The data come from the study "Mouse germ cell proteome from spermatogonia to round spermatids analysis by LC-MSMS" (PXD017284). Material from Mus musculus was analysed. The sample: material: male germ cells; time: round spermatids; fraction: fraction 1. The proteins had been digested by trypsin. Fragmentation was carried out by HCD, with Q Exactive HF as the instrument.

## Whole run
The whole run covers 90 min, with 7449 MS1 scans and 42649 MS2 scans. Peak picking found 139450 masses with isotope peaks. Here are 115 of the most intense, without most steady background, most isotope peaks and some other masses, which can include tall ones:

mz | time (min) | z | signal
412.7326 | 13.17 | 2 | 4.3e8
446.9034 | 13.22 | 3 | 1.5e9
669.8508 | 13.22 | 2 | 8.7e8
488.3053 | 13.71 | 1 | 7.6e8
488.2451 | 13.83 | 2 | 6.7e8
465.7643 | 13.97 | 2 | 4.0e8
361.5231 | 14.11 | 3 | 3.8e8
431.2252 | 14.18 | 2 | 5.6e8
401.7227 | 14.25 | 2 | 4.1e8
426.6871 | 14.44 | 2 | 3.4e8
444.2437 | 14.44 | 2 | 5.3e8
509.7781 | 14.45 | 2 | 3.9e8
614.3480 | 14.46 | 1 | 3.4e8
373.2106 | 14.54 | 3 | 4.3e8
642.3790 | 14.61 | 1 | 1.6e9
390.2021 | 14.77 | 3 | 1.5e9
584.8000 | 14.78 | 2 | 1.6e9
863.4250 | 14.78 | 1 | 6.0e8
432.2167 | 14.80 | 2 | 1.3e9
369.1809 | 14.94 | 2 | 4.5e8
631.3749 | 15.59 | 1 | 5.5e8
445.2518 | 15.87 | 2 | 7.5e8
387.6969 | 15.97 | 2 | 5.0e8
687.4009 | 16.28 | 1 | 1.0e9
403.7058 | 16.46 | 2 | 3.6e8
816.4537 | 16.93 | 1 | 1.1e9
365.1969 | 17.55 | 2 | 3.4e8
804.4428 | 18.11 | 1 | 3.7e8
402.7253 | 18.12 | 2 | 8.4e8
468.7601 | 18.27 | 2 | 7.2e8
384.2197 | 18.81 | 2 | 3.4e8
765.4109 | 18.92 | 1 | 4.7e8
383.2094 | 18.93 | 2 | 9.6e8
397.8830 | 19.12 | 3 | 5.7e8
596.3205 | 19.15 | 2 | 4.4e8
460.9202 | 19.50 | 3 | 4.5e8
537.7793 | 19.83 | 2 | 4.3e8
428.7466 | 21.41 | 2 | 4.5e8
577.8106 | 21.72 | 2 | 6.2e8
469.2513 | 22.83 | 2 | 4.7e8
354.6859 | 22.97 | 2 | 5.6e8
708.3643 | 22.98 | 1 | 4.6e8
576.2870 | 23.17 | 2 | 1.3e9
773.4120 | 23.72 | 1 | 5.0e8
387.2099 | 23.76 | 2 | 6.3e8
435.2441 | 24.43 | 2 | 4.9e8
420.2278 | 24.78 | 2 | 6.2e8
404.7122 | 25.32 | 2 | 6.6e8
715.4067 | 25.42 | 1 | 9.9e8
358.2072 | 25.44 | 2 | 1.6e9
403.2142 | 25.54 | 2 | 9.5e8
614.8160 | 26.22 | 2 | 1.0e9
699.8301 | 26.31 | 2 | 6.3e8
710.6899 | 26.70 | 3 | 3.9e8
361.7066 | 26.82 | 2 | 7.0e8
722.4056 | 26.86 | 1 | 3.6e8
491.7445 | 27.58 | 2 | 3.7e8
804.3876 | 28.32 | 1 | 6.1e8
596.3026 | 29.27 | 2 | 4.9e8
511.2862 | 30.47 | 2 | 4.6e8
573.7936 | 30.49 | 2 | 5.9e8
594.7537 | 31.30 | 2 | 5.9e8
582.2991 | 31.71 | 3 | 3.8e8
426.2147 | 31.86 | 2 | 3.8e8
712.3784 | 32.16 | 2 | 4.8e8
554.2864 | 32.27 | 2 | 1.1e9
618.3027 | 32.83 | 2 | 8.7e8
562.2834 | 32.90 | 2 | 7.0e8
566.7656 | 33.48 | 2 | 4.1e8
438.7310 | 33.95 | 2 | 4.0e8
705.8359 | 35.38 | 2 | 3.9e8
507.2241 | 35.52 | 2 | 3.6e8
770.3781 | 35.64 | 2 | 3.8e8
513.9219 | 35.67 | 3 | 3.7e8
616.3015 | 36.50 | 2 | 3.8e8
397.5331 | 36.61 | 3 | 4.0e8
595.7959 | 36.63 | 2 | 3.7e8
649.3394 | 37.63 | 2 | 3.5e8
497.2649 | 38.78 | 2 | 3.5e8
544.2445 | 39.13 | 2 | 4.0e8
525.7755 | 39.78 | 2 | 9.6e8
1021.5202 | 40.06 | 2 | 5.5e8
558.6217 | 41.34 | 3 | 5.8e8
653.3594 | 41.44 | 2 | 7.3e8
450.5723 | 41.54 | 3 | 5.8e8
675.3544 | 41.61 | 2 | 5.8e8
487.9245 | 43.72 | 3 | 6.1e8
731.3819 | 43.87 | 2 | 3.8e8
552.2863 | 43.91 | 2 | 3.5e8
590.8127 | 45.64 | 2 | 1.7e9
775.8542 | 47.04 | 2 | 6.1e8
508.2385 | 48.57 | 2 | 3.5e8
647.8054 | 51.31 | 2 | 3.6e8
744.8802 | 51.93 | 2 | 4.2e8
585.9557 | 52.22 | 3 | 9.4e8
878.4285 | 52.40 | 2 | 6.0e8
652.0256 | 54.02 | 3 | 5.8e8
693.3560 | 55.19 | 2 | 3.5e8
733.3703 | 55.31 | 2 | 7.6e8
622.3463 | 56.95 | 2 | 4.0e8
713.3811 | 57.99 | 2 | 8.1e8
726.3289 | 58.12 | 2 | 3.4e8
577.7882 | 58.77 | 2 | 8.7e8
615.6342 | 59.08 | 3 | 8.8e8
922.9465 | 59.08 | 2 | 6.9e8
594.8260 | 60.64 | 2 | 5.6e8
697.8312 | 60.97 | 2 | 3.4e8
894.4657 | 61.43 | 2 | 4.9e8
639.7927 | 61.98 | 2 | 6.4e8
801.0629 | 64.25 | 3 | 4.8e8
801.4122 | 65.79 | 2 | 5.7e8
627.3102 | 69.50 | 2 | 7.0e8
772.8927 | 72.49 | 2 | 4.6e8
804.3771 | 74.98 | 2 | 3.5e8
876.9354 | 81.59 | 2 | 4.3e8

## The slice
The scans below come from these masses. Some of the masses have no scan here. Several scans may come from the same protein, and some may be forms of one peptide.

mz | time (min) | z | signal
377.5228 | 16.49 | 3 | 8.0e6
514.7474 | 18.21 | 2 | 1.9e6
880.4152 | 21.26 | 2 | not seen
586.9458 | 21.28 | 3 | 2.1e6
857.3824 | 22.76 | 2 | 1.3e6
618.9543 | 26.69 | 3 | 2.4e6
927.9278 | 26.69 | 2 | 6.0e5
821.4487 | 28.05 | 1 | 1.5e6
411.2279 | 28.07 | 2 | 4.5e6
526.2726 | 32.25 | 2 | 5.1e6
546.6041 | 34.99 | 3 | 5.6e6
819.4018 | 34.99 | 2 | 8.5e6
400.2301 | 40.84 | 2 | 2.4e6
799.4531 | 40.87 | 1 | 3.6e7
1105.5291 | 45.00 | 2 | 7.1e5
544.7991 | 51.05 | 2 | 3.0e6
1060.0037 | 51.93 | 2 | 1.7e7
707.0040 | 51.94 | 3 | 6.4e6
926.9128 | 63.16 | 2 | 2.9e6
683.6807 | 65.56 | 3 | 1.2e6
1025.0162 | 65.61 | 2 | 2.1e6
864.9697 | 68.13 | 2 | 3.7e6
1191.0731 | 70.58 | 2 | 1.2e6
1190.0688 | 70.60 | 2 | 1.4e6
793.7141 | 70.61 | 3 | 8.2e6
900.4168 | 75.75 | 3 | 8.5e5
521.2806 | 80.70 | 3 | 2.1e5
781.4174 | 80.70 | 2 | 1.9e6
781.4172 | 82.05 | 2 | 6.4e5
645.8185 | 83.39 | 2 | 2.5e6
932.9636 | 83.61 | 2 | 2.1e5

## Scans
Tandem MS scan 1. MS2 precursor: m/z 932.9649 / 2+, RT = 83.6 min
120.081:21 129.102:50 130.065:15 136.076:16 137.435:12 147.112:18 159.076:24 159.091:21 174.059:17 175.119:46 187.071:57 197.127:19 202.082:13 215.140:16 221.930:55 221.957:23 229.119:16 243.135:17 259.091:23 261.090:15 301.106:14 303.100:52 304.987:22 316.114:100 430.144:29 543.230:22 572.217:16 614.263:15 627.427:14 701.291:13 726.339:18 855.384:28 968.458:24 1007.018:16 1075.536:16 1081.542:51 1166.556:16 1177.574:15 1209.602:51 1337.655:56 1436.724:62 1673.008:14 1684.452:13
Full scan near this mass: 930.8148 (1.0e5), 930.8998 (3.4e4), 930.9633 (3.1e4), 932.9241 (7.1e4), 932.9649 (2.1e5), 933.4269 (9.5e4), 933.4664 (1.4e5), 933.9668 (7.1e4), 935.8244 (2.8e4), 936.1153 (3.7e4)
Possible peptides:
1) GEEIVQQLIEN[+0.9840]STTFR, probability 0.85
Fragment matches: 316.11 -> b3, 1436.72 -> y12, 187.07 -> b2, 1337.66 -> y11, 1081.54 -> y9, 1209.60 -> y10, 175.12 -> y1, 855.38 -> y7, 968.46 -> y8, 159.08 -> a2, 259.09 -> internal EE, 120.08 -> F immonium, 726.34 -> y6, 243.14 -> internal EI

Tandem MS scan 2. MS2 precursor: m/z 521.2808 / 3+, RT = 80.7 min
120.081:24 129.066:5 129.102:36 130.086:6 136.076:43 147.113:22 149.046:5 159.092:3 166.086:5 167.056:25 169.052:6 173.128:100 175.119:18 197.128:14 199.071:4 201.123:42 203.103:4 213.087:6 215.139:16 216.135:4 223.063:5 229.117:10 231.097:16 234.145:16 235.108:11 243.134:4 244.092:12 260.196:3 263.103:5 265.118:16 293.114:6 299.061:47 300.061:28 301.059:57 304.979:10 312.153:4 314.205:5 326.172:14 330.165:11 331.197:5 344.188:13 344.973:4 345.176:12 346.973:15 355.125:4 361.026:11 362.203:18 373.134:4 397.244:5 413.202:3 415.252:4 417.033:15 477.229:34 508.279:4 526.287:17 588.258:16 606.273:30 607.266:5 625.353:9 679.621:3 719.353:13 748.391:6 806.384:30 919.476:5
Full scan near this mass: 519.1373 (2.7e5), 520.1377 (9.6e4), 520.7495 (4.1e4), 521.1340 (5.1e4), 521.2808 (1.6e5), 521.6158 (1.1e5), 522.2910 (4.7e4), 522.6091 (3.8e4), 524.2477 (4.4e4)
Possible peptides:
1) SLLTEVISLEN[+0.9840]QSK, probability 0.99
Fragment matches: 173.13 -> a2, 201.12 -> b2, 129.10 -> y1-18, 477.23 -> y4, 806.38 -> y7, 606.27 -> y5, 147.11 -> y1, 362.20 -> y3, 526.29 -> b5-18, 588.26 -> y5-18, 231.10 -> internal TE, 215.14 -> internal LT, 234.15 -> y2, 197.13 -> internal LT-18, 719.35 -> y6, 344.19 -> y3-18, 345.18 -> y3-17, 244.09 -> internal N[+0.9840]Q, 330.17 -> internal TEV, 229.12 -> internal EV, 625.35 -> b6-18, 130.09 -> y1-17, 213.09 -> internal TE-18, 919.48 -> y8, 397.24 -> b4-18, 314.21 -> b3, 355.13 -> internal EN[+0.9840]Q-18, 243.13 -> internal LE, 312.15 -> internal TEV-18, 373.13 -> internal EN[+0.9840]Q, 415.25 -> b4, 203.10 -> internal TE-28, 216.14 -> y2-18

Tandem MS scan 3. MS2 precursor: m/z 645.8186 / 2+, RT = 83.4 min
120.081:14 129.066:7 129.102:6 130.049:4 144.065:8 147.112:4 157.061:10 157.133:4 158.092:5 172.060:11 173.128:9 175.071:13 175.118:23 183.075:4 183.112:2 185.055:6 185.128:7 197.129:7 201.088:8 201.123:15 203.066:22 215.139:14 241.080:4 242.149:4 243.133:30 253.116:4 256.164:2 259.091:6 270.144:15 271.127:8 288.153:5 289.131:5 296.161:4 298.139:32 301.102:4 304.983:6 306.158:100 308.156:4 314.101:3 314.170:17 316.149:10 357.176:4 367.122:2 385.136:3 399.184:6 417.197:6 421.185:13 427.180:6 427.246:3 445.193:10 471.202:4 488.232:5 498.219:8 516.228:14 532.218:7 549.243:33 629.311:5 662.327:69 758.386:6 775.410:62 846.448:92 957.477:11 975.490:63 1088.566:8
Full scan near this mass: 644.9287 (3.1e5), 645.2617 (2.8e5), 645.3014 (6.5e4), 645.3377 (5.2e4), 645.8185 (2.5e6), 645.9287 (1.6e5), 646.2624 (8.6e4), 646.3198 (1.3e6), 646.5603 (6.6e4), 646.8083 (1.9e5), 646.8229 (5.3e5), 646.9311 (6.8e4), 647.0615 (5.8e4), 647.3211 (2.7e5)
Possible peptides:
1) N[+0.9840]SLEALLQDMR, probability 0.99
Fragment matches: 306.16 -> y2, 846.45 -> y7, 662.33 -> y5, 975.49 -> y8, 775.41 -> y6, 549.24 -> y4, 298.14 -> b3-18, 243.13 -> internal LE, 175.12 -> y1, 203.07 -> b2, 314.17 -> internal LEA, 201.12 -> internal SL, 215.14 -> internal LE-28, 516.23 -> b5, 175.07 -> a2, 421.19 -> y3, 957.48 -> y8-18, 445.19 -> b4, 316.15 -> b3, 173.13 -> internal SL-28, 498.22 -> b5-18, 1088.57 -> y9, 201.09 -> internal EA, 185.13 -> internal AL, 532.22 -> y4-17, 185.06 -> b2-18, 417.20 -> a4, 427.18 -> b4-18, 758.39 -> y6-17, 158.09 -> y1-17, 488.23 -> a5, 289.13 -> y2-17, 288.15 -> a3, 629.31 -> b6, 296.16 -> internal LEA-18, 357.18 -> internal LQD, 242.15 -> internal LQ, 157.13 -> internal AL-28, 183.08 -> internal EA-18, 183.11 -> internal SL-18

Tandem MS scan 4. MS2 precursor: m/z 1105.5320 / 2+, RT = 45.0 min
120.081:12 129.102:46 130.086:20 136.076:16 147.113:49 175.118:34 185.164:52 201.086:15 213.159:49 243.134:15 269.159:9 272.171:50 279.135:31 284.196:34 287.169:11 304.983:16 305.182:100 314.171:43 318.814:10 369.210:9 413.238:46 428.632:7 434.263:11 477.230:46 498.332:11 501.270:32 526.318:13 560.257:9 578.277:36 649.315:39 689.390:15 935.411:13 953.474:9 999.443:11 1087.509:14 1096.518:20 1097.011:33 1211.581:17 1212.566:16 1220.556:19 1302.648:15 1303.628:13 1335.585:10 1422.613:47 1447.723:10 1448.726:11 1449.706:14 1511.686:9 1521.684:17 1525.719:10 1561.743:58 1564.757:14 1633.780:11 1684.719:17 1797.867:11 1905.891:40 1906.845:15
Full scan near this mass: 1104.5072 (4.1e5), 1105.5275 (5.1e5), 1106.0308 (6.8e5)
Possible peptides:
1) VLAELYVSDREGNDATGDGTK, probability 0.99
Fragment matches: 305.18 -> y3, 1561.74 -> b14, 185.16 -> a2, 147.11 -> y1, 213.16 -> b2, 1422.61 -> y14, 477.23 -> y5, 129.10 -> y1-18, 413.24 -> b4, 314.17 -> internal LAE, 1905.89 -> b18, 649.32 -> y7, 578.28 -> y6, 284.20 -> b3, 1097.01 -> parent-17^2, 130.09 -> y1-17, 1096.52 -> parent-18^2, 1220.56 -> y12, 1684.72 -> y16, 1521.68 -> y15, 136.08 -> Y immonium, 243.13 -> internal EL, 201.09 -> internal AE, 689.39 -> b6, 526.32 -> b5, 935.41 -> y10, 999.44 -> y19^2, 498.33 -> a5, 287.17 -> y3-18, 1335.59 -> y13, 560.26 -> y6-18

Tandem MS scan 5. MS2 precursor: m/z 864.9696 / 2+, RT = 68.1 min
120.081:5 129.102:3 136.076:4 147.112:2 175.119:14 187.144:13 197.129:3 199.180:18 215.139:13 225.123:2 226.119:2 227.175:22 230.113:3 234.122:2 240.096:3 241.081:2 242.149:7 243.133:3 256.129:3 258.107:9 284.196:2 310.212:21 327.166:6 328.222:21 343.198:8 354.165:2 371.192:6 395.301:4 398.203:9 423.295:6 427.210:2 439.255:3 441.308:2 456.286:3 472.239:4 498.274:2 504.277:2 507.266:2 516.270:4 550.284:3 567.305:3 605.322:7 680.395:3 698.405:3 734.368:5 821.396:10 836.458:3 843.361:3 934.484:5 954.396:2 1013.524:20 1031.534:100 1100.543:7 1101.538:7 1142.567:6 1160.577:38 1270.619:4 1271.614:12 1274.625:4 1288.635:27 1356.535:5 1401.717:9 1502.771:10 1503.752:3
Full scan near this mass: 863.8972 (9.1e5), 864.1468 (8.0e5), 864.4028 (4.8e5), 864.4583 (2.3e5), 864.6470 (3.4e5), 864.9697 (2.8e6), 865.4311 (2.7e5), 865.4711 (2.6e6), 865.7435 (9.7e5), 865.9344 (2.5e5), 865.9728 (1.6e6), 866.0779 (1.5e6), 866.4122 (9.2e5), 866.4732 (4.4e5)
Possible peptides:
1) LLTLQEPLSETSIER, probability 0.99
Fragment matches: 1031.53 -> y9, 1160.58 -> y10, 1288.64 -> y11, 227.18 -> b2, 328.22 -> b3, 310.21 -> b3-18, 1013.52 -> y9-18, 199.18 -> a2, 175.12 -> y1, 187.14 -> internal LT-28, 215.14 -> internal LT, 1271.61 -> y11-17, 821.40 -> y7, 1502.77 -> y13, 258.11 -> internal QE, 1401.72 -> y12, 343.20 -> internal TLQ, 242.15 -> internal LQ, 605.32 -> y5, 1142.57 -> y10-18, 423.30 -> b4-18, 371.19 -> internal LQE, 934.48 -> y8, 734.37 -> y6, 1270.62 -> y11-18, 516.27 -> y9^2, 472.24 -> internal TLQE, 197.13 -> internal LT-18, 240.10 -> internal QE-18, 680.40 -> b6-18, 243.13 -> internal IE, 698.41 -> b6, 230.11 -> internal QE-28, 507.27 -> y9-18^2, 504.28 -> y4, 441.31 -> b4, 225.12 -> internal IE-18

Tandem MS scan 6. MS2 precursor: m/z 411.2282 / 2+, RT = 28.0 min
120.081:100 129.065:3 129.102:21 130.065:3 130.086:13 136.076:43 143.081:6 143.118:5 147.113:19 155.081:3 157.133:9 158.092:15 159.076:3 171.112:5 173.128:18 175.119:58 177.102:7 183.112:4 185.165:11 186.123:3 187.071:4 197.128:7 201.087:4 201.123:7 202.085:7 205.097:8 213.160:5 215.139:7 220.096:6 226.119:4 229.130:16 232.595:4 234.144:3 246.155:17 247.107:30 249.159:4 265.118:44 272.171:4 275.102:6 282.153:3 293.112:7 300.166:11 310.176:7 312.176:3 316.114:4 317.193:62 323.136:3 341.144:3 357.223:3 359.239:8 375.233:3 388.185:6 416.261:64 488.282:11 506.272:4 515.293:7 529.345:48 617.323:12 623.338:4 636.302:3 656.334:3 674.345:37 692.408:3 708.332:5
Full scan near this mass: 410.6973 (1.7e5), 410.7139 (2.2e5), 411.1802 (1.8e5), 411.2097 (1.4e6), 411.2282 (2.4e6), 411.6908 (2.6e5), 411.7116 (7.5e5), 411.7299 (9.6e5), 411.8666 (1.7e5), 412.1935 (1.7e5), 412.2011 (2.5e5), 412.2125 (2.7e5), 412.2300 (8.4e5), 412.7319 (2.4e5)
Possible peptides:
1) EYLVAAR, probability 0.99
Fragment matches: 416.26 -> y4, 317.19 -> y3, 175.12 -> y1, 529.35 -> y5, 265.12 -> a2, 136.08 -> Y immonium, 246.16 -> y2, 229.13 -> y2-17, 158.09 -> y1-17, 185.17 -> internal LV-28, 300.17 -> y3-17, 293.11 -> b2, 143.08 -> internal AA, 275.10 -> b2-18, 388.19 -> b3-18, 213.16 -> internal LV, 171.11 -> internal VA, 143.12 -> internal VA-28, 692.41 -> y6
Likely interfering peptide: FGEEIAR, 2+, precursor 411.21. Ions: 205.10 -> b2, 359.24 -> y3, 488.28 -> y4, 617.32 -> y5, 674.35 -> y6

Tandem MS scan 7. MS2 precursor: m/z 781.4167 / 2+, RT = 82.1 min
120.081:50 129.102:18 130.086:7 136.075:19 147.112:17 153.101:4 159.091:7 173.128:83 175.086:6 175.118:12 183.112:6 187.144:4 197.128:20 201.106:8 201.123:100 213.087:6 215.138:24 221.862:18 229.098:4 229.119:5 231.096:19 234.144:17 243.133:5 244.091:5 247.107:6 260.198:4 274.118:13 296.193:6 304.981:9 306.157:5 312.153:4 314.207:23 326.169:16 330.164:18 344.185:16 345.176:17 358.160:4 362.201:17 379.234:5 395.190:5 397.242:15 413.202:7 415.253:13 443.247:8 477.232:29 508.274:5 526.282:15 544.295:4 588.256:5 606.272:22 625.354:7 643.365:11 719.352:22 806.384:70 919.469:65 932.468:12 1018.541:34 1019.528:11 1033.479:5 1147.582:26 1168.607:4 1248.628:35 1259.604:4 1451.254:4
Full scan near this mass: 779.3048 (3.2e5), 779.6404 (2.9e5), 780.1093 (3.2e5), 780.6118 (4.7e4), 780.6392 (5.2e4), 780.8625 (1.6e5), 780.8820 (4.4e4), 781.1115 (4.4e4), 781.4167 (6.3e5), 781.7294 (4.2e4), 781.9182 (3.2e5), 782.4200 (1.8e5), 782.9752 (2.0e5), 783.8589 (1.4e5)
Same neutral mass as scan 2, in a different charge state. The peaks in common include that scan's y1, y2, y3, y4, y5, y6, y7 and y8.
Possible peptides:
1) SLLTEVISLEN[+0.9840]QSK, probability 0.99
Fragment matches: 201.12 -> b2, 173.13 -> a2, 806.38 -> y7, 919.47 -> y8, 1248.63 -> y11, 1018.54 -> y9, 477.23 -> y4, 1147.58 -> y10, 215.14 -> internal LT, 314.21 -> b3, 606.27 -> y5, 719.35 -> y6, 197.13 -> internal LT-18, 231.10 -> internal TE, 129.10 -> y1-18, 330.16 -> internal TEV, 345.18 -> y3-17, 147.11 -> y1, 234.14 -> y2, 362.20 -> y3, 526.28 -> b5-18, 397.24 -> b4-18, 415.25 -> b4, 643.37 -> b6, 443.25 -> internal LTEV, 130.09 -> y1-17, 625.35 -> b6-18, 296.19 -> b3-18, 213.09 -> internal TE-18, 183.11 -> b2-18, 243.13 -> internal LE, 229.12 -> internal EV, 244.09 -> internal N[+0.9840]Q, 588.26 -> y5-18, 358.16 -> internal LEN[+0.9840], 312.15 -> internal TEV-18, 544.30 -> b5, 187.14 -> internal LT-28

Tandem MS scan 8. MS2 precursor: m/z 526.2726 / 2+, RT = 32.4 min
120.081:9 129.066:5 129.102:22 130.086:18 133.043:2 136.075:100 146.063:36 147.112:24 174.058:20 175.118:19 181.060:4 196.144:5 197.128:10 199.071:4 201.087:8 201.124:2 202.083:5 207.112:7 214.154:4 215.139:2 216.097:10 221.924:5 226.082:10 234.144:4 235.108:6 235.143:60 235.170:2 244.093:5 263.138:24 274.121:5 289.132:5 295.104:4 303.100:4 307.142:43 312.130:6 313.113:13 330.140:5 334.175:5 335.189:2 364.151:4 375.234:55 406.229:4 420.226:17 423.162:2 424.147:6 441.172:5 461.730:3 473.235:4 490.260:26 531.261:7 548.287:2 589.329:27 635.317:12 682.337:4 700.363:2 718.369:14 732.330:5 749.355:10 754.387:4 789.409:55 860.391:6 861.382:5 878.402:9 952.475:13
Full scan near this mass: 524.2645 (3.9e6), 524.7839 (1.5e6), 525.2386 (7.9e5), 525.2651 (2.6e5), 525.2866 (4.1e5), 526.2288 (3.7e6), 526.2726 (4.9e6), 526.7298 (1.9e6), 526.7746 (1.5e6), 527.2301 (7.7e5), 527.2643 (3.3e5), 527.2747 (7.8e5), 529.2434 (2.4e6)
Possible peptides:
1) VYAEVN[+0.9840]SLR, probability 0.99
Fragment matches: 136.08 -> Y immonium, 235.14 -> a2, 375.23 -> y3, 789.41 -> y7, 589.33 -> y5, 490.26 -> y4, 263.14 -> b2, 175.12 -> y1, 718.37 -> y6, 952.48 -> y8, 201.09 -> internal AE, 207.11 -> internal YA-28, 235.11 -> internal YA, 334.18 -> b3, 473.24 -> y4-17, 364.15 -> internal YAE, 201.12 -> internal SL, 700.36 -> y6-18

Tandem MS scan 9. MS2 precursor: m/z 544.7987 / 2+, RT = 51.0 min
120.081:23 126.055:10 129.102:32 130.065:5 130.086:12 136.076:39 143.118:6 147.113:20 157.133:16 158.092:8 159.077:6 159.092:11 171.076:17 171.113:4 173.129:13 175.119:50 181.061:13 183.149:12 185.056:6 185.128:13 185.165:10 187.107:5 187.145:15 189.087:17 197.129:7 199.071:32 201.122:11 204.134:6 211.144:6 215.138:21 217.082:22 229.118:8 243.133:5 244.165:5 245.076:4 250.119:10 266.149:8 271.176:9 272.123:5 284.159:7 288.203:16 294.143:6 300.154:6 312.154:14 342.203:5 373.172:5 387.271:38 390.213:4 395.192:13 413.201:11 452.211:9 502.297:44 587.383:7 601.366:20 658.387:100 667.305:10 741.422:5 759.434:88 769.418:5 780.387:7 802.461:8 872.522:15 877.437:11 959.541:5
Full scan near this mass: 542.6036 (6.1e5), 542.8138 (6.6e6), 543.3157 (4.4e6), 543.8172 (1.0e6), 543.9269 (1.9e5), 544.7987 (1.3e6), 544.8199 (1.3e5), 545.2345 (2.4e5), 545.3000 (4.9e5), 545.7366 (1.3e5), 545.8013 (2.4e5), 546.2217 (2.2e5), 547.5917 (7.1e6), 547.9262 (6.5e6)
Possible peptides:
1) ESLTGVDVLR, probability 0.99
Fragment matches: 658.39 -> y6, 759.43 -> y7, 175.12 -> y1, 502.30 -> y4, 387.27 -> y3, 199.07 -> b2-18, 217.08 -> b2, 215.14 -> internal LT, 601.37 -> y5, 189.09 -> a2, 288.20 -> y2, 187.15 -> internal LT-28, 872.52 -> y8, 312.15 -> b3-18, 173.13 -> internal SL-28, 201.12 -> internal SL, 413.20 -> b4-18, 271.18 -> y2-17, 158.09 -> y1-17, 197.13 -> internal LT-18, 159.08 -> internal TG, 272.12 -> internal GVD, 373.17 -> internal TGVD, 741.42 -> y7-18

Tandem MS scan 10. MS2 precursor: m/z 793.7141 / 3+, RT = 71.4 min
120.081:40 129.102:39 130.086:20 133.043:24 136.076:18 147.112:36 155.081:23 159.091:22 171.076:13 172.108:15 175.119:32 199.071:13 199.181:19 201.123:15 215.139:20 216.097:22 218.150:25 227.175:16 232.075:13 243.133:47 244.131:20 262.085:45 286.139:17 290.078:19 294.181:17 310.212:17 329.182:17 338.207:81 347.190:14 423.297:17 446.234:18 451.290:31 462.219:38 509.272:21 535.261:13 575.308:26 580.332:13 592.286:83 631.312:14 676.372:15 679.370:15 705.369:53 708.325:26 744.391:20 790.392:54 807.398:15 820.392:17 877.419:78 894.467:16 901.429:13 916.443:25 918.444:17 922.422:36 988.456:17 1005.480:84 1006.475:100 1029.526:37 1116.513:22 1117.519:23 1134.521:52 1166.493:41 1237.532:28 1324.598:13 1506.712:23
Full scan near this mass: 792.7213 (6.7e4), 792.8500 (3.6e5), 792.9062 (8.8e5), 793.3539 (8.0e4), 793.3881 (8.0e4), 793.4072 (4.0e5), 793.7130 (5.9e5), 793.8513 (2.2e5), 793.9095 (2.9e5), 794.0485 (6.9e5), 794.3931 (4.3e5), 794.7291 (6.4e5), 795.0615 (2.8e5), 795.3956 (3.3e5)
Possible peptides:
1) EGVLKEEMLLAC[+57.0215]EGDIGTC[+57.0215]VR, probability 0.99
Fragment matches: 592.29 -> y5, 877.42 -> y8, 705.37 -> y6, 1166.49 -> y10, 1029.53 -> b9, 175.12 -> y1, 1237.53 -> y11, 916.44 -> b8, 133.04 -> C(cam) immonium, 820.39 -> y7, 988.46 -> y9-18, 286.14 -> b3, 535.26 -> y4

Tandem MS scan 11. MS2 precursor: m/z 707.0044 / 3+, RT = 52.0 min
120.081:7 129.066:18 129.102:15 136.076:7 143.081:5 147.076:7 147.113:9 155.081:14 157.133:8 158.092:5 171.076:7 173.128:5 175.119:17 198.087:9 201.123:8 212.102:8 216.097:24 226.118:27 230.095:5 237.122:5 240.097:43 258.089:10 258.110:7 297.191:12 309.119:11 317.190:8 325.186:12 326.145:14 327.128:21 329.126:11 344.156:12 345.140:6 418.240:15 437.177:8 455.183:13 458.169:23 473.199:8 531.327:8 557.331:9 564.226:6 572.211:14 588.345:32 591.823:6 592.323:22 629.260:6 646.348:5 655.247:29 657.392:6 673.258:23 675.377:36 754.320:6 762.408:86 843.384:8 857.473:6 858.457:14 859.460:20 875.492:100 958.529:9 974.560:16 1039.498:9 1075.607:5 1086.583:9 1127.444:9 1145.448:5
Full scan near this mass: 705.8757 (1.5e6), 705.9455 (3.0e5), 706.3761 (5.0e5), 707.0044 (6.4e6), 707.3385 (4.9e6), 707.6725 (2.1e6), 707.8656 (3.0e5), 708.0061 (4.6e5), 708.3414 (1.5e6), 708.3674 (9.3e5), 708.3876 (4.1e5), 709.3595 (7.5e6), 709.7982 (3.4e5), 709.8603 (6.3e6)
Possible peptides:
1) EQSQPC[+57.0215]AENTVLSSGLTAAR, probability 0.99
Fragment matches: 875.49 -> y9, 762.41 -> y8, 240.10 -> b2-18, 675.38 -> y7, 588.35 -> y6, 226.12 -> internal QP, 216.10 -> internal QS, 458.17 -> internal PC[+57.0215]AE, 673.26 -> internal PC[+57.0215]AENT, 327.13 -> b3-18, 175.12 -> y1, 974.56 -> y10, 418.24 -> y4, 858.46 -> y9-17, 326.15 -> internal QSQ-18, 572.21 -> internal PC[+57.0215]AEN, 455.18 -> b4-18, 344.16 -> internal QSQ, 329.13 -> internal PC[+57.0215]A, 258.09 -> internal PC[+57.0215], 198.09 -> internal QS-18, 1127.44 -> b10-18, 473.20 -> b4, 531.33 -> y5, 201.12 -> internal TV, 317.19 -> y3, 258.11 -> b2, 345.14 -> b3, 173.13 -> internal TV-28, 1075.61 -> y11, 143.08 -> internal AA, 1145.45 -> b10, 230.10 -> internal PC[+57.0215]-28, 158.09 -> y1-17

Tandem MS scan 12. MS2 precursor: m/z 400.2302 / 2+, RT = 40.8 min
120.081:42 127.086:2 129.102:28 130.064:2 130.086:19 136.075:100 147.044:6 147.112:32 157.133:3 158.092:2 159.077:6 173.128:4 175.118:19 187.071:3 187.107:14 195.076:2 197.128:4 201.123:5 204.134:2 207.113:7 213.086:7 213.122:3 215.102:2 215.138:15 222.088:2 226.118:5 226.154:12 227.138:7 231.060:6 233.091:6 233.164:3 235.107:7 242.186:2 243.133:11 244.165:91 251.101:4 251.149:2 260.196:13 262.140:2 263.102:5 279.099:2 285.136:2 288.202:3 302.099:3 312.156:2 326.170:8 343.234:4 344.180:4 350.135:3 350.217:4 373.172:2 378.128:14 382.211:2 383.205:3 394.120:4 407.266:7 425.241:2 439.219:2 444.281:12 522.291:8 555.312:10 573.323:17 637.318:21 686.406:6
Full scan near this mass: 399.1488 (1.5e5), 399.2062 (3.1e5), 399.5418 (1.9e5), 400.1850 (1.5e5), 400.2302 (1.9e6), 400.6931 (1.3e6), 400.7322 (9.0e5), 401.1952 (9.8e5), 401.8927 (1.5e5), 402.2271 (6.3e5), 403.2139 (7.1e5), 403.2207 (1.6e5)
Possible peptides:
1) [+42.0106]-ALETVPK, probability 0.99
Fragment matches: 244.17 -> y2, 147.11 -> y1, 129.10 -> y1-18, 130.09 -> y1-17, 573.32 -> y5, 226.15 -> y2-18, 444.28 -> y4, 555.31 -> y5-18, 326.17 -> internal LET-18, 227.14 -> b2, 686.41 -> y6, 344.18 -> internal LET, 343.23 -> y3, 439.22 -> b4-18

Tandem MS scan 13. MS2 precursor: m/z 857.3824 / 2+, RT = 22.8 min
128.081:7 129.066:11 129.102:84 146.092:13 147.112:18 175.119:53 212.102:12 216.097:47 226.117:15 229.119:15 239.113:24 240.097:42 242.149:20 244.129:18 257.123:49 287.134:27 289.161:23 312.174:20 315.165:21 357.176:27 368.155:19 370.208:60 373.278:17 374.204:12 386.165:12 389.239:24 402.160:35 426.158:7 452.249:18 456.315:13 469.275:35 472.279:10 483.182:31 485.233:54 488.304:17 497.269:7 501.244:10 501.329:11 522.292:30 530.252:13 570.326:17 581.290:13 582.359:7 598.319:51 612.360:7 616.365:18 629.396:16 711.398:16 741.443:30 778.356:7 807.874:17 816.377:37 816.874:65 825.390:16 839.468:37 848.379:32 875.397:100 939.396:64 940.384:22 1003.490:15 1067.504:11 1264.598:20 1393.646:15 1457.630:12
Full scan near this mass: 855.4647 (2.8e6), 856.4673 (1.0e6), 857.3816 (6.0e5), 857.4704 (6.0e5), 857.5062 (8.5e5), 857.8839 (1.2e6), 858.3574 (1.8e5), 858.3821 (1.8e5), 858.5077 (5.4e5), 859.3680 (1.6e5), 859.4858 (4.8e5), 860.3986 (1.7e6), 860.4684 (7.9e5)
Possible peptides:
1) QQEGGFKPNYM[+15.9949]ENR, probability 0.90
Fragment matches: 875.40 -> y7-64, 939.40 -> y7, 175.12 -> y1, 257.12 -> b2, 240.10 -> b2-17, 848.38 -> parent-18^2, 483.18 -> b5-17, 239.11 -> b2-18, 289.16 -> y2, 1264.60 -> y11-64, 368.16 -> b3-18, 1393.65 -> y12-64, 1003.49 -> y8-64, 386.17 -> b3, 1457.63 -> y12, 1067.50 -> y8, 501.24 -> y4-64, 426.16 -> b4-17

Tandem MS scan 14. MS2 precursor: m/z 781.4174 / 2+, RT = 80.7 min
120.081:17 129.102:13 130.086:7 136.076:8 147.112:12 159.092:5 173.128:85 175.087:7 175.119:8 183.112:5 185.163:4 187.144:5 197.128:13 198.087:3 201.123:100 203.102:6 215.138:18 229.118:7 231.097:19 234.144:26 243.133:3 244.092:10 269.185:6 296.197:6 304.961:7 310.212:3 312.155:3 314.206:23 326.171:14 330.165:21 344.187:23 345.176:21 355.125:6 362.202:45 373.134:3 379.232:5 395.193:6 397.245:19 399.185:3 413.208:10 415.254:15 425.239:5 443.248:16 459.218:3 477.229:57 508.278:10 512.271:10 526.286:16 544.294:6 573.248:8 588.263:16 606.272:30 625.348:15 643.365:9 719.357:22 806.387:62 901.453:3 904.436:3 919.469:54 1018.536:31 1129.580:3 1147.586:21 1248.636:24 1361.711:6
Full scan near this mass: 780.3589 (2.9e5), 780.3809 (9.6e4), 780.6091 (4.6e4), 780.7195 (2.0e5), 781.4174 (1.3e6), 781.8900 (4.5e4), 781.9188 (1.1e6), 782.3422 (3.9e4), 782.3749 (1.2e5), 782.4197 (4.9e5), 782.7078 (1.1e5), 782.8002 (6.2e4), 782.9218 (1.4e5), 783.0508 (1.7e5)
Same neutral mass as scan 2, at another charge and at about the same time. Shared peaks include scan 2's y1, y2, y3, y4, y5, y6, y7 and y8.
Possible peptides:
1) SLLTEVISLEN[+0.9840]QSK, probability 0.99
Fragment matches: 201.12 -> b2, 173.13 -> a2, 806.39 -> y7, 477.23 -> y4, 919.47 -> y8, 362.20 -> y3, 1018.54 -> y9, 606.27 -> y5, 234.14 -> y2, 1248.64 -> y11, 314.21 -> b3, 719.36 -> y6, 345.18 -> y3-17, 1147.59 -> y10, 330.17 -> internal TEV, 231.10 -> internal TE, 397.25 -> b4-18, 215.14 -> internal LT, 526.29 -> b5-18, 443.25 -> internal LTEV, 588.26 -> y5-18, 625.35 -> b6-18, 415.25 -> b4, 197.13 -> internal LT-18, 129.10 -> y1-18, 147.11 -> y1, 244.09 -> internal N[+0.9840]Q, 643.37 -> b6, 130.09 -> y1-17, 229.12 -> internal EV, 1361.71 -> y12, 203.10 -> internal TE-28, 355.13 -> internal EN[+0.9840]Q-18, 544.29 -> b5, 296.20 -> b3-18, 187.14 -> internal LT-28, 183.11 -> b2-18, 243.13 -> internal LE, 459.22 -> y4-18, 1129.58 -> y10-18, 901.45 -> y8-18, 312.16 -> internal TEV-18, 373.13 -> internal EN[+0.9840]Q

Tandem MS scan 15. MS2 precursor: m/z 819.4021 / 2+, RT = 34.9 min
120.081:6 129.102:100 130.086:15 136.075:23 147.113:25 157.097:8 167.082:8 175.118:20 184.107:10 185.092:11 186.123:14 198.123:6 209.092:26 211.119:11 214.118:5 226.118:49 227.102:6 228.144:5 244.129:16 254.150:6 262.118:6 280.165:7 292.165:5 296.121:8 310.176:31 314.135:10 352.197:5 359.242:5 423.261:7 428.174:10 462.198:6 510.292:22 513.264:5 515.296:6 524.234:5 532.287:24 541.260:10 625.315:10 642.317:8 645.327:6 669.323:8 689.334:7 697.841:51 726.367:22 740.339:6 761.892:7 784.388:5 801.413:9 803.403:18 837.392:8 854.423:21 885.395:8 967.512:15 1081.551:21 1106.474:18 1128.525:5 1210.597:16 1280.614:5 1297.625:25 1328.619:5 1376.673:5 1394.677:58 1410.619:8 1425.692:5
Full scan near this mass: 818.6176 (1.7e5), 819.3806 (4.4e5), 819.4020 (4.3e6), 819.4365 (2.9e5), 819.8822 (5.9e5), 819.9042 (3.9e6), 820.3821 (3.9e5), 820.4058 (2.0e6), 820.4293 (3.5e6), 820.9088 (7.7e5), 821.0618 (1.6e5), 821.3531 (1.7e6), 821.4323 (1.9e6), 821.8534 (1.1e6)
Possible peptides:
1) DKPSENLQTDSLYK, probability 0.99
Fragment matches: 129.10 -> y1-18, 1394.68 -> y12, 697.84 -> y12^2, 226.12 -> b2-18, 310.18 -> y2, 147.11 -> y1, 1297.63 -> y11, 136.08 -> Y immonium, 510.29 -> y4, 726.37 -> y6, 1081.55 -> y9, 854.42 -> y7, 244.13 -> b2, 1210.60 -> y10, 967.51 -> y8, 130.09 -> y1-17, 185.09 -> internal PS, 428.17 -> internal PSEN, 541.26 -> internal PSENL, 314.14 -> internal PSE, 625.32 -> y5, 157.10 -> internal PS-28, 296.12 -> internal PSE-18, 669.32 -> internal PSENLQ, 167.08 -> internal PS-18, 837.39 -> y7-17, 423.26 -> y3, 689.33 -> y12-17^2, 761.89 -> y13^2, 227.10 -> b2-17, 1376.67 -> y12-18, 1128.53 -> b10, 1328.62 -> b12, 784.39 -> b7, 1280.61 -> y11-17, 292.17 -> y2-18

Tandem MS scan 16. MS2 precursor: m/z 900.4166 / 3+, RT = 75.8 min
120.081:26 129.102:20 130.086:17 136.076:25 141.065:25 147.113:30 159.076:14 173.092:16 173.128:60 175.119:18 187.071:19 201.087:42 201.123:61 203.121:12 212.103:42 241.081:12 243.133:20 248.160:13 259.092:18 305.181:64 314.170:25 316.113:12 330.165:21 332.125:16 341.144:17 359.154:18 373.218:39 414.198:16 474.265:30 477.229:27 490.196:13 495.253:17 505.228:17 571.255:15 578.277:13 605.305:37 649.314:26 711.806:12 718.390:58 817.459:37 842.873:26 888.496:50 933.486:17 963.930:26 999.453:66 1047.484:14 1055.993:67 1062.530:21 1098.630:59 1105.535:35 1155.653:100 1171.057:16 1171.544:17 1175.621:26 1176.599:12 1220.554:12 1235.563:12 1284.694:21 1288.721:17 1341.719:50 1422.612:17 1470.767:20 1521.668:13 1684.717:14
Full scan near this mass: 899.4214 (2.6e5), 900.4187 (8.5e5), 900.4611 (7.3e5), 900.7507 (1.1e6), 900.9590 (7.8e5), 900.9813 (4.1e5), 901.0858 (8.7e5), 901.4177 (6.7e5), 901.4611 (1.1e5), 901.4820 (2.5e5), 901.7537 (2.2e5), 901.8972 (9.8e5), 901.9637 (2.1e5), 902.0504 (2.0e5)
Against scan 4, the neutral mass is about 489.18 Da heavier. Recurring here: scan 4's y3, y5, y6, y7, y12, y14, y15 and y19^2.
Possible peptides:
1) GTAEMVLAELYVSDREGNDATGDGTK, probability 0.99
Fragment matches: 1055.99 -> y20^2, 999.45 -> y19^2, 305.18 -> y3, 212.10 -> b3-18, 1105.54 -> y21^2, 147.11 -> y1, 477.23 -> y5, 842.87 -> y16^2, 963.93 -> y18^2, 649.31 -> y7, 136.08 -> Y immonium, 314.17 -> internal LAE, 141.07 -> b2-18, 129.10 -> y1-18, 359.15 -> b4, 341.14 -> b4-18, 1422.61 -> y14, 130.09 -> y1-17, 332.13 -> internal AEM, 1171.06 -> y22^2, 571.26 -> b6-18, 159.08 -> b2, 1047.48 -> y20-17^2, 578.28 -> y6, 1521.67 -> y15, 248.16 -> y2, 490.20 -> b5, 1235.56 -> y23^2, 1220.55 -> y12, 711.81 -> y14^2

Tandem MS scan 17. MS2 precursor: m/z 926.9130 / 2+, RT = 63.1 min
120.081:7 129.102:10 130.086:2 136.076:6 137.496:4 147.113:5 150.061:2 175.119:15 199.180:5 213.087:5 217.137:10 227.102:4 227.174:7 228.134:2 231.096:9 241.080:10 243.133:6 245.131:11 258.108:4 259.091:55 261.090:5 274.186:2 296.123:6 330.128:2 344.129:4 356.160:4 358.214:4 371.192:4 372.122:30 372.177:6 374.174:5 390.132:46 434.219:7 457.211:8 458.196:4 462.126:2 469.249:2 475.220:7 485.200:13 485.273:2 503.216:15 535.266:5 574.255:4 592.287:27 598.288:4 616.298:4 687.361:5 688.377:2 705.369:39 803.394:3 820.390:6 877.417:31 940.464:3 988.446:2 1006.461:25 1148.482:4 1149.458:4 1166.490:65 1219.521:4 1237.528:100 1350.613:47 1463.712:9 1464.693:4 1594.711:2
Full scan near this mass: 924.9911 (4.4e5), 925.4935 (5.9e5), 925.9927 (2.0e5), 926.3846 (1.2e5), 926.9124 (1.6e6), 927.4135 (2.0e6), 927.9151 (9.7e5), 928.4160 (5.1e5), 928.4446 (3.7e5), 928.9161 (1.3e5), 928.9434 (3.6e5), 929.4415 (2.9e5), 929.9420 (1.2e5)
Against scan 10, the neutral mass is about 526.31 Da lighter. The peaks in common include that scan's y1, y4, y5, y6, y7, y8, y10 and y11. Moved by the same mass: that scan's b8 to 390.13 (b3 here), b9 to 503.22 (b4 here).
Possible peptides:
1) EEMLLAC[+57.0215]EGDIGTC[+57.0215]VR, probability 0.99
Fragment matches: 1237.53 -> y11, 1166.49 -> y10, 259.09 -> b2, 1350.61 -> y12, 390.13 -> b3, 705.37 -> y6, 877.42 -> y8, 372.12 -> b3-18, 592.29 -> y5, 1006.46 -> y9, 175.12 -> y1, 503.22 -> b4, 485.20 -> b4-18, 245.13 -> internal ML, 217.14 -> internal ML-28, 241.08 -> b2-18, 1463.71 -> y13, 231.10 -> a2, 475.22 -> a4, 434.22 -> y3, 227.17 -> internal LL, 820.39 -> y7, 199.18 -> internal LL-28, 687.36 -> y6-18, 535.27 -> y4, 261.09 -> internal EM, 374.17 -> internal EML, 1149.46 -> y10-17, 356.16 -> internal EML-18, 598.29 -> b5-18, 358.21 -> internal MLL, 616.30 -> b5, 1219.52 -> y11-18, 274.19 -> y2, 462.13 -> internal C[+57.0215]EGD, 988.45 -> y9-18

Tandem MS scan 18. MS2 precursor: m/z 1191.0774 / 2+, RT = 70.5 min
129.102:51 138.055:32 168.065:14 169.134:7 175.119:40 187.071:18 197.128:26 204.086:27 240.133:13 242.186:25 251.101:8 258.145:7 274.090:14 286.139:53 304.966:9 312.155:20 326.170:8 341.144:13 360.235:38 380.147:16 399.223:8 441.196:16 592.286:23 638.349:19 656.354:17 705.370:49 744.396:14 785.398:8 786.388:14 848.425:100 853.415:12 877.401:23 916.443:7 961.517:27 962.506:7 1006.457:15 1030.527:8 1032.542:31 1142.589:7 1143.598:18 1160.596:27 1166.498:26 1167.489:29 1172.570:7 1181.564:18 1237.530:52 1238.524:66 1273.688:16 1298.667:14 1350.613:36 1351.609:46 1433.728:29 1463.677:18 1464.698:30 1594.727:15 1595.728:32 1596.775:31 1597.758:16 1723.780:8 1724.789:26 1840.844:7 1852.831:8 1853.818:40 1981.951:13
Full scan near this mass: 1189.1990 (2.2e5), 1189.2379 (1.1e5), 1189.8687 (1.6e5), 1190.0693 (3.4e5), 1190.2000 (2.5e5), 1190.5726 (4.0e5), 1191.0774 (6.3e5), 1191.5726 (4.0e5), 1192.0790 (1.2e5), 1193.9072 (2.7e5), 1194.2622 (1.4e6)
Possible peptides:
1) EGVLKEEMLLAC[+57.0215]EGDIGTC[+57.0215]VR at M+2, probability 0.90
Fragment matches: 1238.52 -> y11+i, 286.14 -> b3, 1237.53 -> y11, 705.37 -> y6, 1351.61 -> y12+i, 175.12 -> y1, 1350.61 -> y12, 1595.73 -> y14+i, 1724.79 -> y15+i, 1166.50 -> y10, 592.29 -> y5, 638.35 -> b6-18, 1463.68 -> y13, 187.07 -> b2, 1181.56 -> parent-17^2, 656.35 -> b6, 1006.46 -> y9, 1594.73 -> y14, 399.22 -> b4, 1723.78 -> y15, 1852.83 -> y16, 785.40 -> b7, 916.44 -> b8, 258.15 -> a3

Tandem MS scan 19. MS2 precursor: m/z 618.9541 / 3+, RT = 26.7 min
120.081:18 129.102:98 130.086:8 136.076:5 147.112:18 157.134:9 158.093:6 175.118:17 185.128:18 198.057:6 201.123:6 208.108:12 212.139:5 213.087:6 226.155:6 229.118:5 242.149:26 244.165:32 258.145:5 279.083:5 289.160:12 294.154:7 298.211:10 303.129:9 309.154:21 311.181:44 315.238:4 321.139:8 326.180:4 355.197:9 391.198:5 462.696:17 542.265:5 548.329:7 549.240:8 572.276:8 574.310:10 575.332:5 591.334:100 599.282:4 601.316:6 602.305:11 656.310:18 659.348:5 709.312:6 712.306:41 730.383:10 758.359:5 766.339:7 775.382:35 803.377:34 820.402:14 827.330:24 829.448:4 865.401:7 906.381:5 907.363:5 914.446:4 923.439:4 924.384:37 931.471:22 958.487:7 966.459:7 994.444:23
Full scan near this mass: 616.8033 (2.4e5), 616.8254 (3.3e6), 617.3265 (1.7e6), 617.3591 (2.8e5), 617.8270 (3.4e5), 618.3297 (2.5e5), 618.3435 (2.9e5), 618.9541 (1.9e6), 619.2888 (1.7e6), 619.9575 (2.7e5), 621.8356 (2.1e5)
Possible peptides:
1) RQQEGGFKPN[+0.9840]YMENR, probability 0.99
Fragment matches: 712.31 -> y5, 924.38 -> y7, 775.38 -> a7, 803.38 -> b7, 827.33 -> y6, 931.47 -> b8, 656.31 -> b6, 120.08 -> F immonium, 462.70 -> y7^2, 175.12 -> y1, 289.16 -> y2, 572.28 -> b10^2, 549.24 -> y4, 158.09 -> y1-17, 906.38 -> y7-18, 542.27 -> b4, 907.36 -> y7-17, 136.08 -> Y immonium, 914.45 -> b8-17, 599.28 -> b5

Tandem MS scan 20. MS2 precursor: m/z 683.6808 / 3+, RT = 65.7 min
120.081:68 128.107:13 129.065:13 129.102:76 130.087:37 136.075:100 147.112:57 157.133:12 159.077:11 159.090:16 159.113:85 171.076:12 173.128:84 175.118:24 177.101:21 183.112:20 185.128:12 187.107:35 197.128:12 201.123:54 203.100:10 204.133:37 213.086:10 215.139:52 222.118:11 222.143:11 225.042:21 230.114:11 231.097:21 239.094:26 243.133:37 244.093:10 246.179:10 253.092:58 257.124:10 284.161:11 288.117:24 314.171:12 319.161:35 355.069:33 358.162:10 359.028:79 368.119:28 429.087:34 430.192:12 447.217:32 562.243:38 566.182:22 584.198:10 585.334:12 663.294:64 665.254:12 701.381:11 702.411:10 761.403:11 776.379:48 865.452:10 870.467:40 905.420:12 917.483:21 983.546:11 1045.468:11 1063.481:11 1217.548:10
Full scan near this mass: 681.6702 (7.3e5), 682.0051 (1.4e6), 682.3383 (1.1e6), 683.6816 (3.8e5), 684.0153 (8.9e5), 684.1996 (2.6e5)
Possible peptides:
1) VTTSLQALATGTELTDQN[+0.9840]GK, probability 0.99
Fragment matches: 173.13 -> a2, 129.10 -> y1-18, 663.29 -> y6, 147.11 -> y1, 201.12 -> b2, 776.38 -> y7, 562.24 -> y5, 204.13 -> y2, 130.09 -> y1-17, 187.11 -> y2-17, 319.16 -> y3, 447.22 -> y4, 288.12 -> internal GTE, 183.11 -> b2-18, 430.19 -> y4-17, 905.42 -> y8, 284.16 -> b3-18, 1063.48 -> y10, 701.38 -> b7, 1045.47 -> y10-18, 230.11 -> internal ATG, 1217.55 -> y12-18

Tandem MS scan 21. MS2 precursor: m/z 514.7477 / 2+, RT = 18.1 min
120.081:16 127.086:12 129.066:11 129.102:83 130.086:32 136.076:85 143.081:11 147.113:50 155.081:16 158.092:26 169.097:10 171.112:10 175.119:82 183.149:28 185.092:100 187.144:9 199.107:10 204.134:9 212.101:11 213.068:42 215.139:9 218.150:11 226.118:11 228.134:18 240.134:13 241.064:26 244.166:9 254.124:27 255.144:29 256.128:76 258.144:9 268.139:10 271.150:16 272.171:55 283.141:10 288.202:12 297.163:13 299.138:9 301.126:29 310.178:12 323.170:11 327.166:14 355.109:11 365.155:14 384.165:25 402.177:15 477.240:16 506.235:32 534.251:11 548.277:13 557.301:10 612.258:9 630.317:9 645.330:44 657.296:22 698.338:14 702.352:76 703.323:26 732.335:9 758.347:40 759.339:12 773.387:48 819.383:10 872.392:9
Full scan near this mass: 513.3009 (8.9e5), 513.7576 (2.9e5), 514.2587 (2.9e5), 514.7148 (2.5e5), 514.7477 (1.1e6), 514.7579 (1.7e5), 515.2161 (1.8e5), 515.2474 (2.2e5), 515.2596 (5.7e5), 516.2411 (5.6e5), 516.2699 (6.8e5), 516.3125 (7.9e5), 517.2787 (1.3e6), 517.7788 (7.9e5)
Possible peptides: unassigned

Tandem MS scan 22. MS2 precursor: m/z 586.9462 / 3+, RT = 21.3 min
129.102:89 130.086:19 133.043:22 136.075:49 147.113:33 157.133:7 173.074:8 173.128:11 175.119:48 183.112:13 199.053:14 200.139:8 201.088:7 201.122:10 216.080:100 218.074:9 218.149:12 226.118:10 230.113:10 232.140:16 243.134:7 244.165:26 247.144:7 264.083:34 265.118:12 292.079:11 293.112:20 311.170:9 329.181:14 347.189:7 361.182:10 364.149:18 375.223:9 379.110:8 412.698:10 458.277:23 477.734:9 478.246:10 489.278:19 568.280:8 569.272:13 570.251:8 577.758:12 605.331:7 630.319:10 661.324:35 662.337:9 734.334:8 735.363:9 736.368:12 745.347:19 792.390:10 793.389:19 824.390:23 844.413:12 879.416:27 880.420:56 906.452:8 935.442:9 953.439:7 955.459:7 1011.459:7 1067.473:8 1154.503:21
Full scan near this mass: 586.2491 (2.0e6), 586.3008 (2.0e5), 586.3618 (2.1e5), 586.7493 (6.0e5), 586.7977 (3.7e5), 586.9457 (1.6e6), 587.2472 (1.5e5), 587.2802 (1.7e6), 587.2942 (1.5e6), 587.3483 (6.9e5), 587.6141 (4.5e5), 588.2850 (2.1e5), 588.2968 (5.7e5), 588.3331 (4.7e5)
Possible peptides:
1) KYEAISNEYGDKEGR, probability 0.99
Fragment matches: 136.08 -> Y immonium, 175.12 -> y1, 661.32 -> y6, 824.39 -> y7, 1154.50 -> y10, 489.28 -> y4, 364.15 -> internal YEA, 232.14 -> y2, 569.27 -> b10-18^2, 577.76 -> y10^2, 361.18 -> y3, 412.70 -> y7^2, 935.44 -> b8, 734.33 -> y13^2, 1067.47 -> y9, 953.44 -> y8, 605.33 -> b5
Likely interfering peptide: C[+57.0215]MSGPYQEAK, 2+, precursor 585.75. Ions: 147.11 -> y1, 218.15 -> y2, 292.08 -> b2, 347.19 -> y3, 379.11 -> b3, 735.36 -> y6, 792.39 -> y7, 879.42 -> y8

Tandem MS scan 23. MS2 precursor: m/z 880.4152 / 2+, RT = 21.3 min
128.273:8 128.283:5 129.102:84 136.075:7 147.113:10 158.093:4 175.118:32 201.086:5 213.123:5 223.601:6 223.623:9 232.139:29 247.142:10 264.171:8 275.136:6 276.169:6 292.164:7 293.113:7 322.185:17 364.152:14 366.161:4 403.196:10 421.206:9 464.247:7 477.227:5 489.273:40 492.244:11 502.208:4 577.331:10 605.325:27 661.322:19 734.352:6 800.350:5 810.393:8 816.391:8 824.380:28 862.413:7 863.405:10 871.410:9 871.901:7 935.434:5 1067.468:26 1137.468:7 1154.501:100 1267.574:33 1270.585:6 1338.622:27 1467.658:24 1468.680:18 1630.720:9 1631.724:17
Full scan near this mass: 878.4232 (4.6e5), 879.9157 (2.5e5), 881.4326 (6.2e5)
Possible peptides:
1) KYEAISNEYGDKEGR at M+1, probability 0.99
Fragment matches: 1154.50 -> y10, 489.27 -> y4, 1267.57 -> y11, 175.12 -> y1, 232.14 -> y2, 824.38 -> y7, 1338.62 -> y12, 605.33 -> b5, 1067.47 -> y9, 1467.66 -> y13, 661.32 -> y6, 1631.72 -> y14+i, 492.24 -> b4, 577.33 -> a5, 403.20 -> b3-18, 871.41 -> parent-17^2, 1630.72 -> y14, 421.21 -> b3, 264.17 -> a2, 292.16 -> b2, 1137.47 -> y10-17, 464.25 -> a4, 136.08 -> Y immonium, 293.11 -> internal YE, 275.14 -> b2-17, 935.43 -> b8, 201.09 -> internal EA, 158.09 -> y1-17

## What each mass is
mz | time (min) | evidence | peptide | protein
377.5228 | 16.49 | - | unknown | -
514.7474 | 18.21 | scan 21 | unknown | -
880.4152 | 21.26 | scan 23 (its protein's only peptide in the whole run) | KYEAISNEYGDKEGR at M+1 | C2cd6 (rests on one peptide)
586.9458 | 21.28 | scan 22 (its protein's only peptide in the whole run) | KYEAISNEYGDKEGR | C2cd6 (rests on one peptide)
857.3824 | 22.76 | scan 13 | QQEGGFKPNYM[+15.9949]ENR | Pspc1
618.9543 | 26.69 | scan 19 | RQQEGGFKPN[+0.9840]YMENR | Pspc1
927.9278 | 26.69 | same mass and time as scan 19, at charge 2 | RQQEGGFKPN[+0.9840]YMENR | Pspc1
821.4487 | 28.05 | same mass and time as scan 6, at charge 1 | EYLVAAR | Gnpat
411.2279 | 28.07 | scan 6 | EYLVAAR | Gnpat
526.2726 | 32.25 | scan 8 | VYAEVN[+0.9840]SLR | Csnk2a2
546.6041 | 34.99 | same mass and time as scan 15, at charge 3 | DKPSENLQTDSLYK | Smco2
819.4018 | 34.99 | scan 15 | DKPSENLQTDSLYK | Smco2
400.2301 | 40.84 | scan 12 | [+42.0106]-ALETVPK | Supt4h1a (or a close relative)
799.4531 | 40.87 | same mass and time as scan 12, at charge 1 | [+42.0106]-ALETVPK | Supt4h1a (or a close relative)
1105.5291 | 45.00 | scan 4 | VLAELYVSDREGNDATGDGTK | Nars1
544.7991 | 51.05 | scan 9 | ESLTGVDVLR | Gnpat
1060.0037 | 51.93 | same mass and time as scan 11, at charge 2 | EQSQPC[+57.0215]AENTVLSSGLTAAR | Csnk2a2
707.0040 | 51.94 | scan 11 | EQSQPC[+57.0215]AENTVLSSGLTAAR | Csnk2a2
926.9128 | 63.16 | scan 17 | EEMLLAC[+57.0215]EGDIGTC[+57.0215]VR | Adissp
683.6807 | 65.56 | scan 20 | VTTSLQALATGTELTDQN[+0.9840]GK | Vrk3
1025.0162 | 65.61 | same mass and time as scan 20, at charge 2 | VTTSLQALATGTELTDQN[+0.9840]GK | Vrk3
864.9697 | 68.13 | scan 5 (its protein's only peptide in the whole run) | LLTLQEPLSETSIER | Mroh8 (rests on one peptide)
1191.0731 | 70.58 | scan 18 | EGVLKEEMLLAC[+57.0215]EGDIGTC[+57.0215]VR at M+2 | Adissp
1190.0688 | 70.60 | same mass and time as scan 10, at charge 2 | EGVLKEEMLLAC[+57.0215]EGDIGTC[+57.0215]VR | Adissp
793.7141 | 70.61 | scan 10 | EGVLKEEMLLAC[+57.0215]EGDIGTC[+57.0215]VR | Adissp
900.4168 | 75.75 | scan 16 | GTAEMVLAELYVSDREGNDATGDGTK | Nars1
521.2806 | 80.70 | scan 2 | SLLTEVISLEN[+0.9840]QSK | Smco2
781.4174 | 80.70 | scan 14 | SLLTEVISLEN[+0.9840]QSK | Smco2
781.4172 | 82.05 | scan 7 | SLLTEVISLEN[+0.9840]QSK | Smco2
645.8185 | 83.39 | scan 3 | N[+0.9840]SLEALLQDMR | Vrk3
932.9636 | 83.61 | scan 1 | GEEIVQQLIEN[+0.9840]STTFR | Trmt6

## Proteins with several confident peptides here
- Scans 2, 7, 14 and 15: 2 peptides of Single-pass membrane and coiled-coil domain-containing protein 2 (Smco2, Q9DA21). These scans cover residues 48-61 and 160-173 of its 347 residues.
- Scans 3 and 20: 2 peptides of Serine/threonine-protein kinase VRK3 (Vrk3, Q8K3G5). These scans cover residues 124-143 and 430-440 of its 453 residues.
- Scans 4 and 16: 2 peptides of Asparagine--tRNA ligase, cytoplasmic (Nars1, Q8BP47). These scans cover residues 8-33 of its 559 residues.
- Scans 6 and 9: 2 peptides of Dihydroxyacetone phosphate acyltransferase (Gnpat, P98192). These scans cover residues 90-99 and 597-603 of its 678 residues.
- Scans 8 and 11: 2 peptides of Casein kinase II subunit alpha' (Csnk2a2, O54833). These scans cover residues 12-20 and 331-350 of its 350 residues.
- Scans 10, 17 and 18: 2 peptides of Adipose-secreted signaling protein (Adissp, Q9D1K7). These scans cover residues 113-133 of its 174 residues.
- Scans 13 and 19: 2 peptides of Paraspeckle component 1 (Pspc1, Q8R326). These scans cover residues 373-387 of its 523 residues.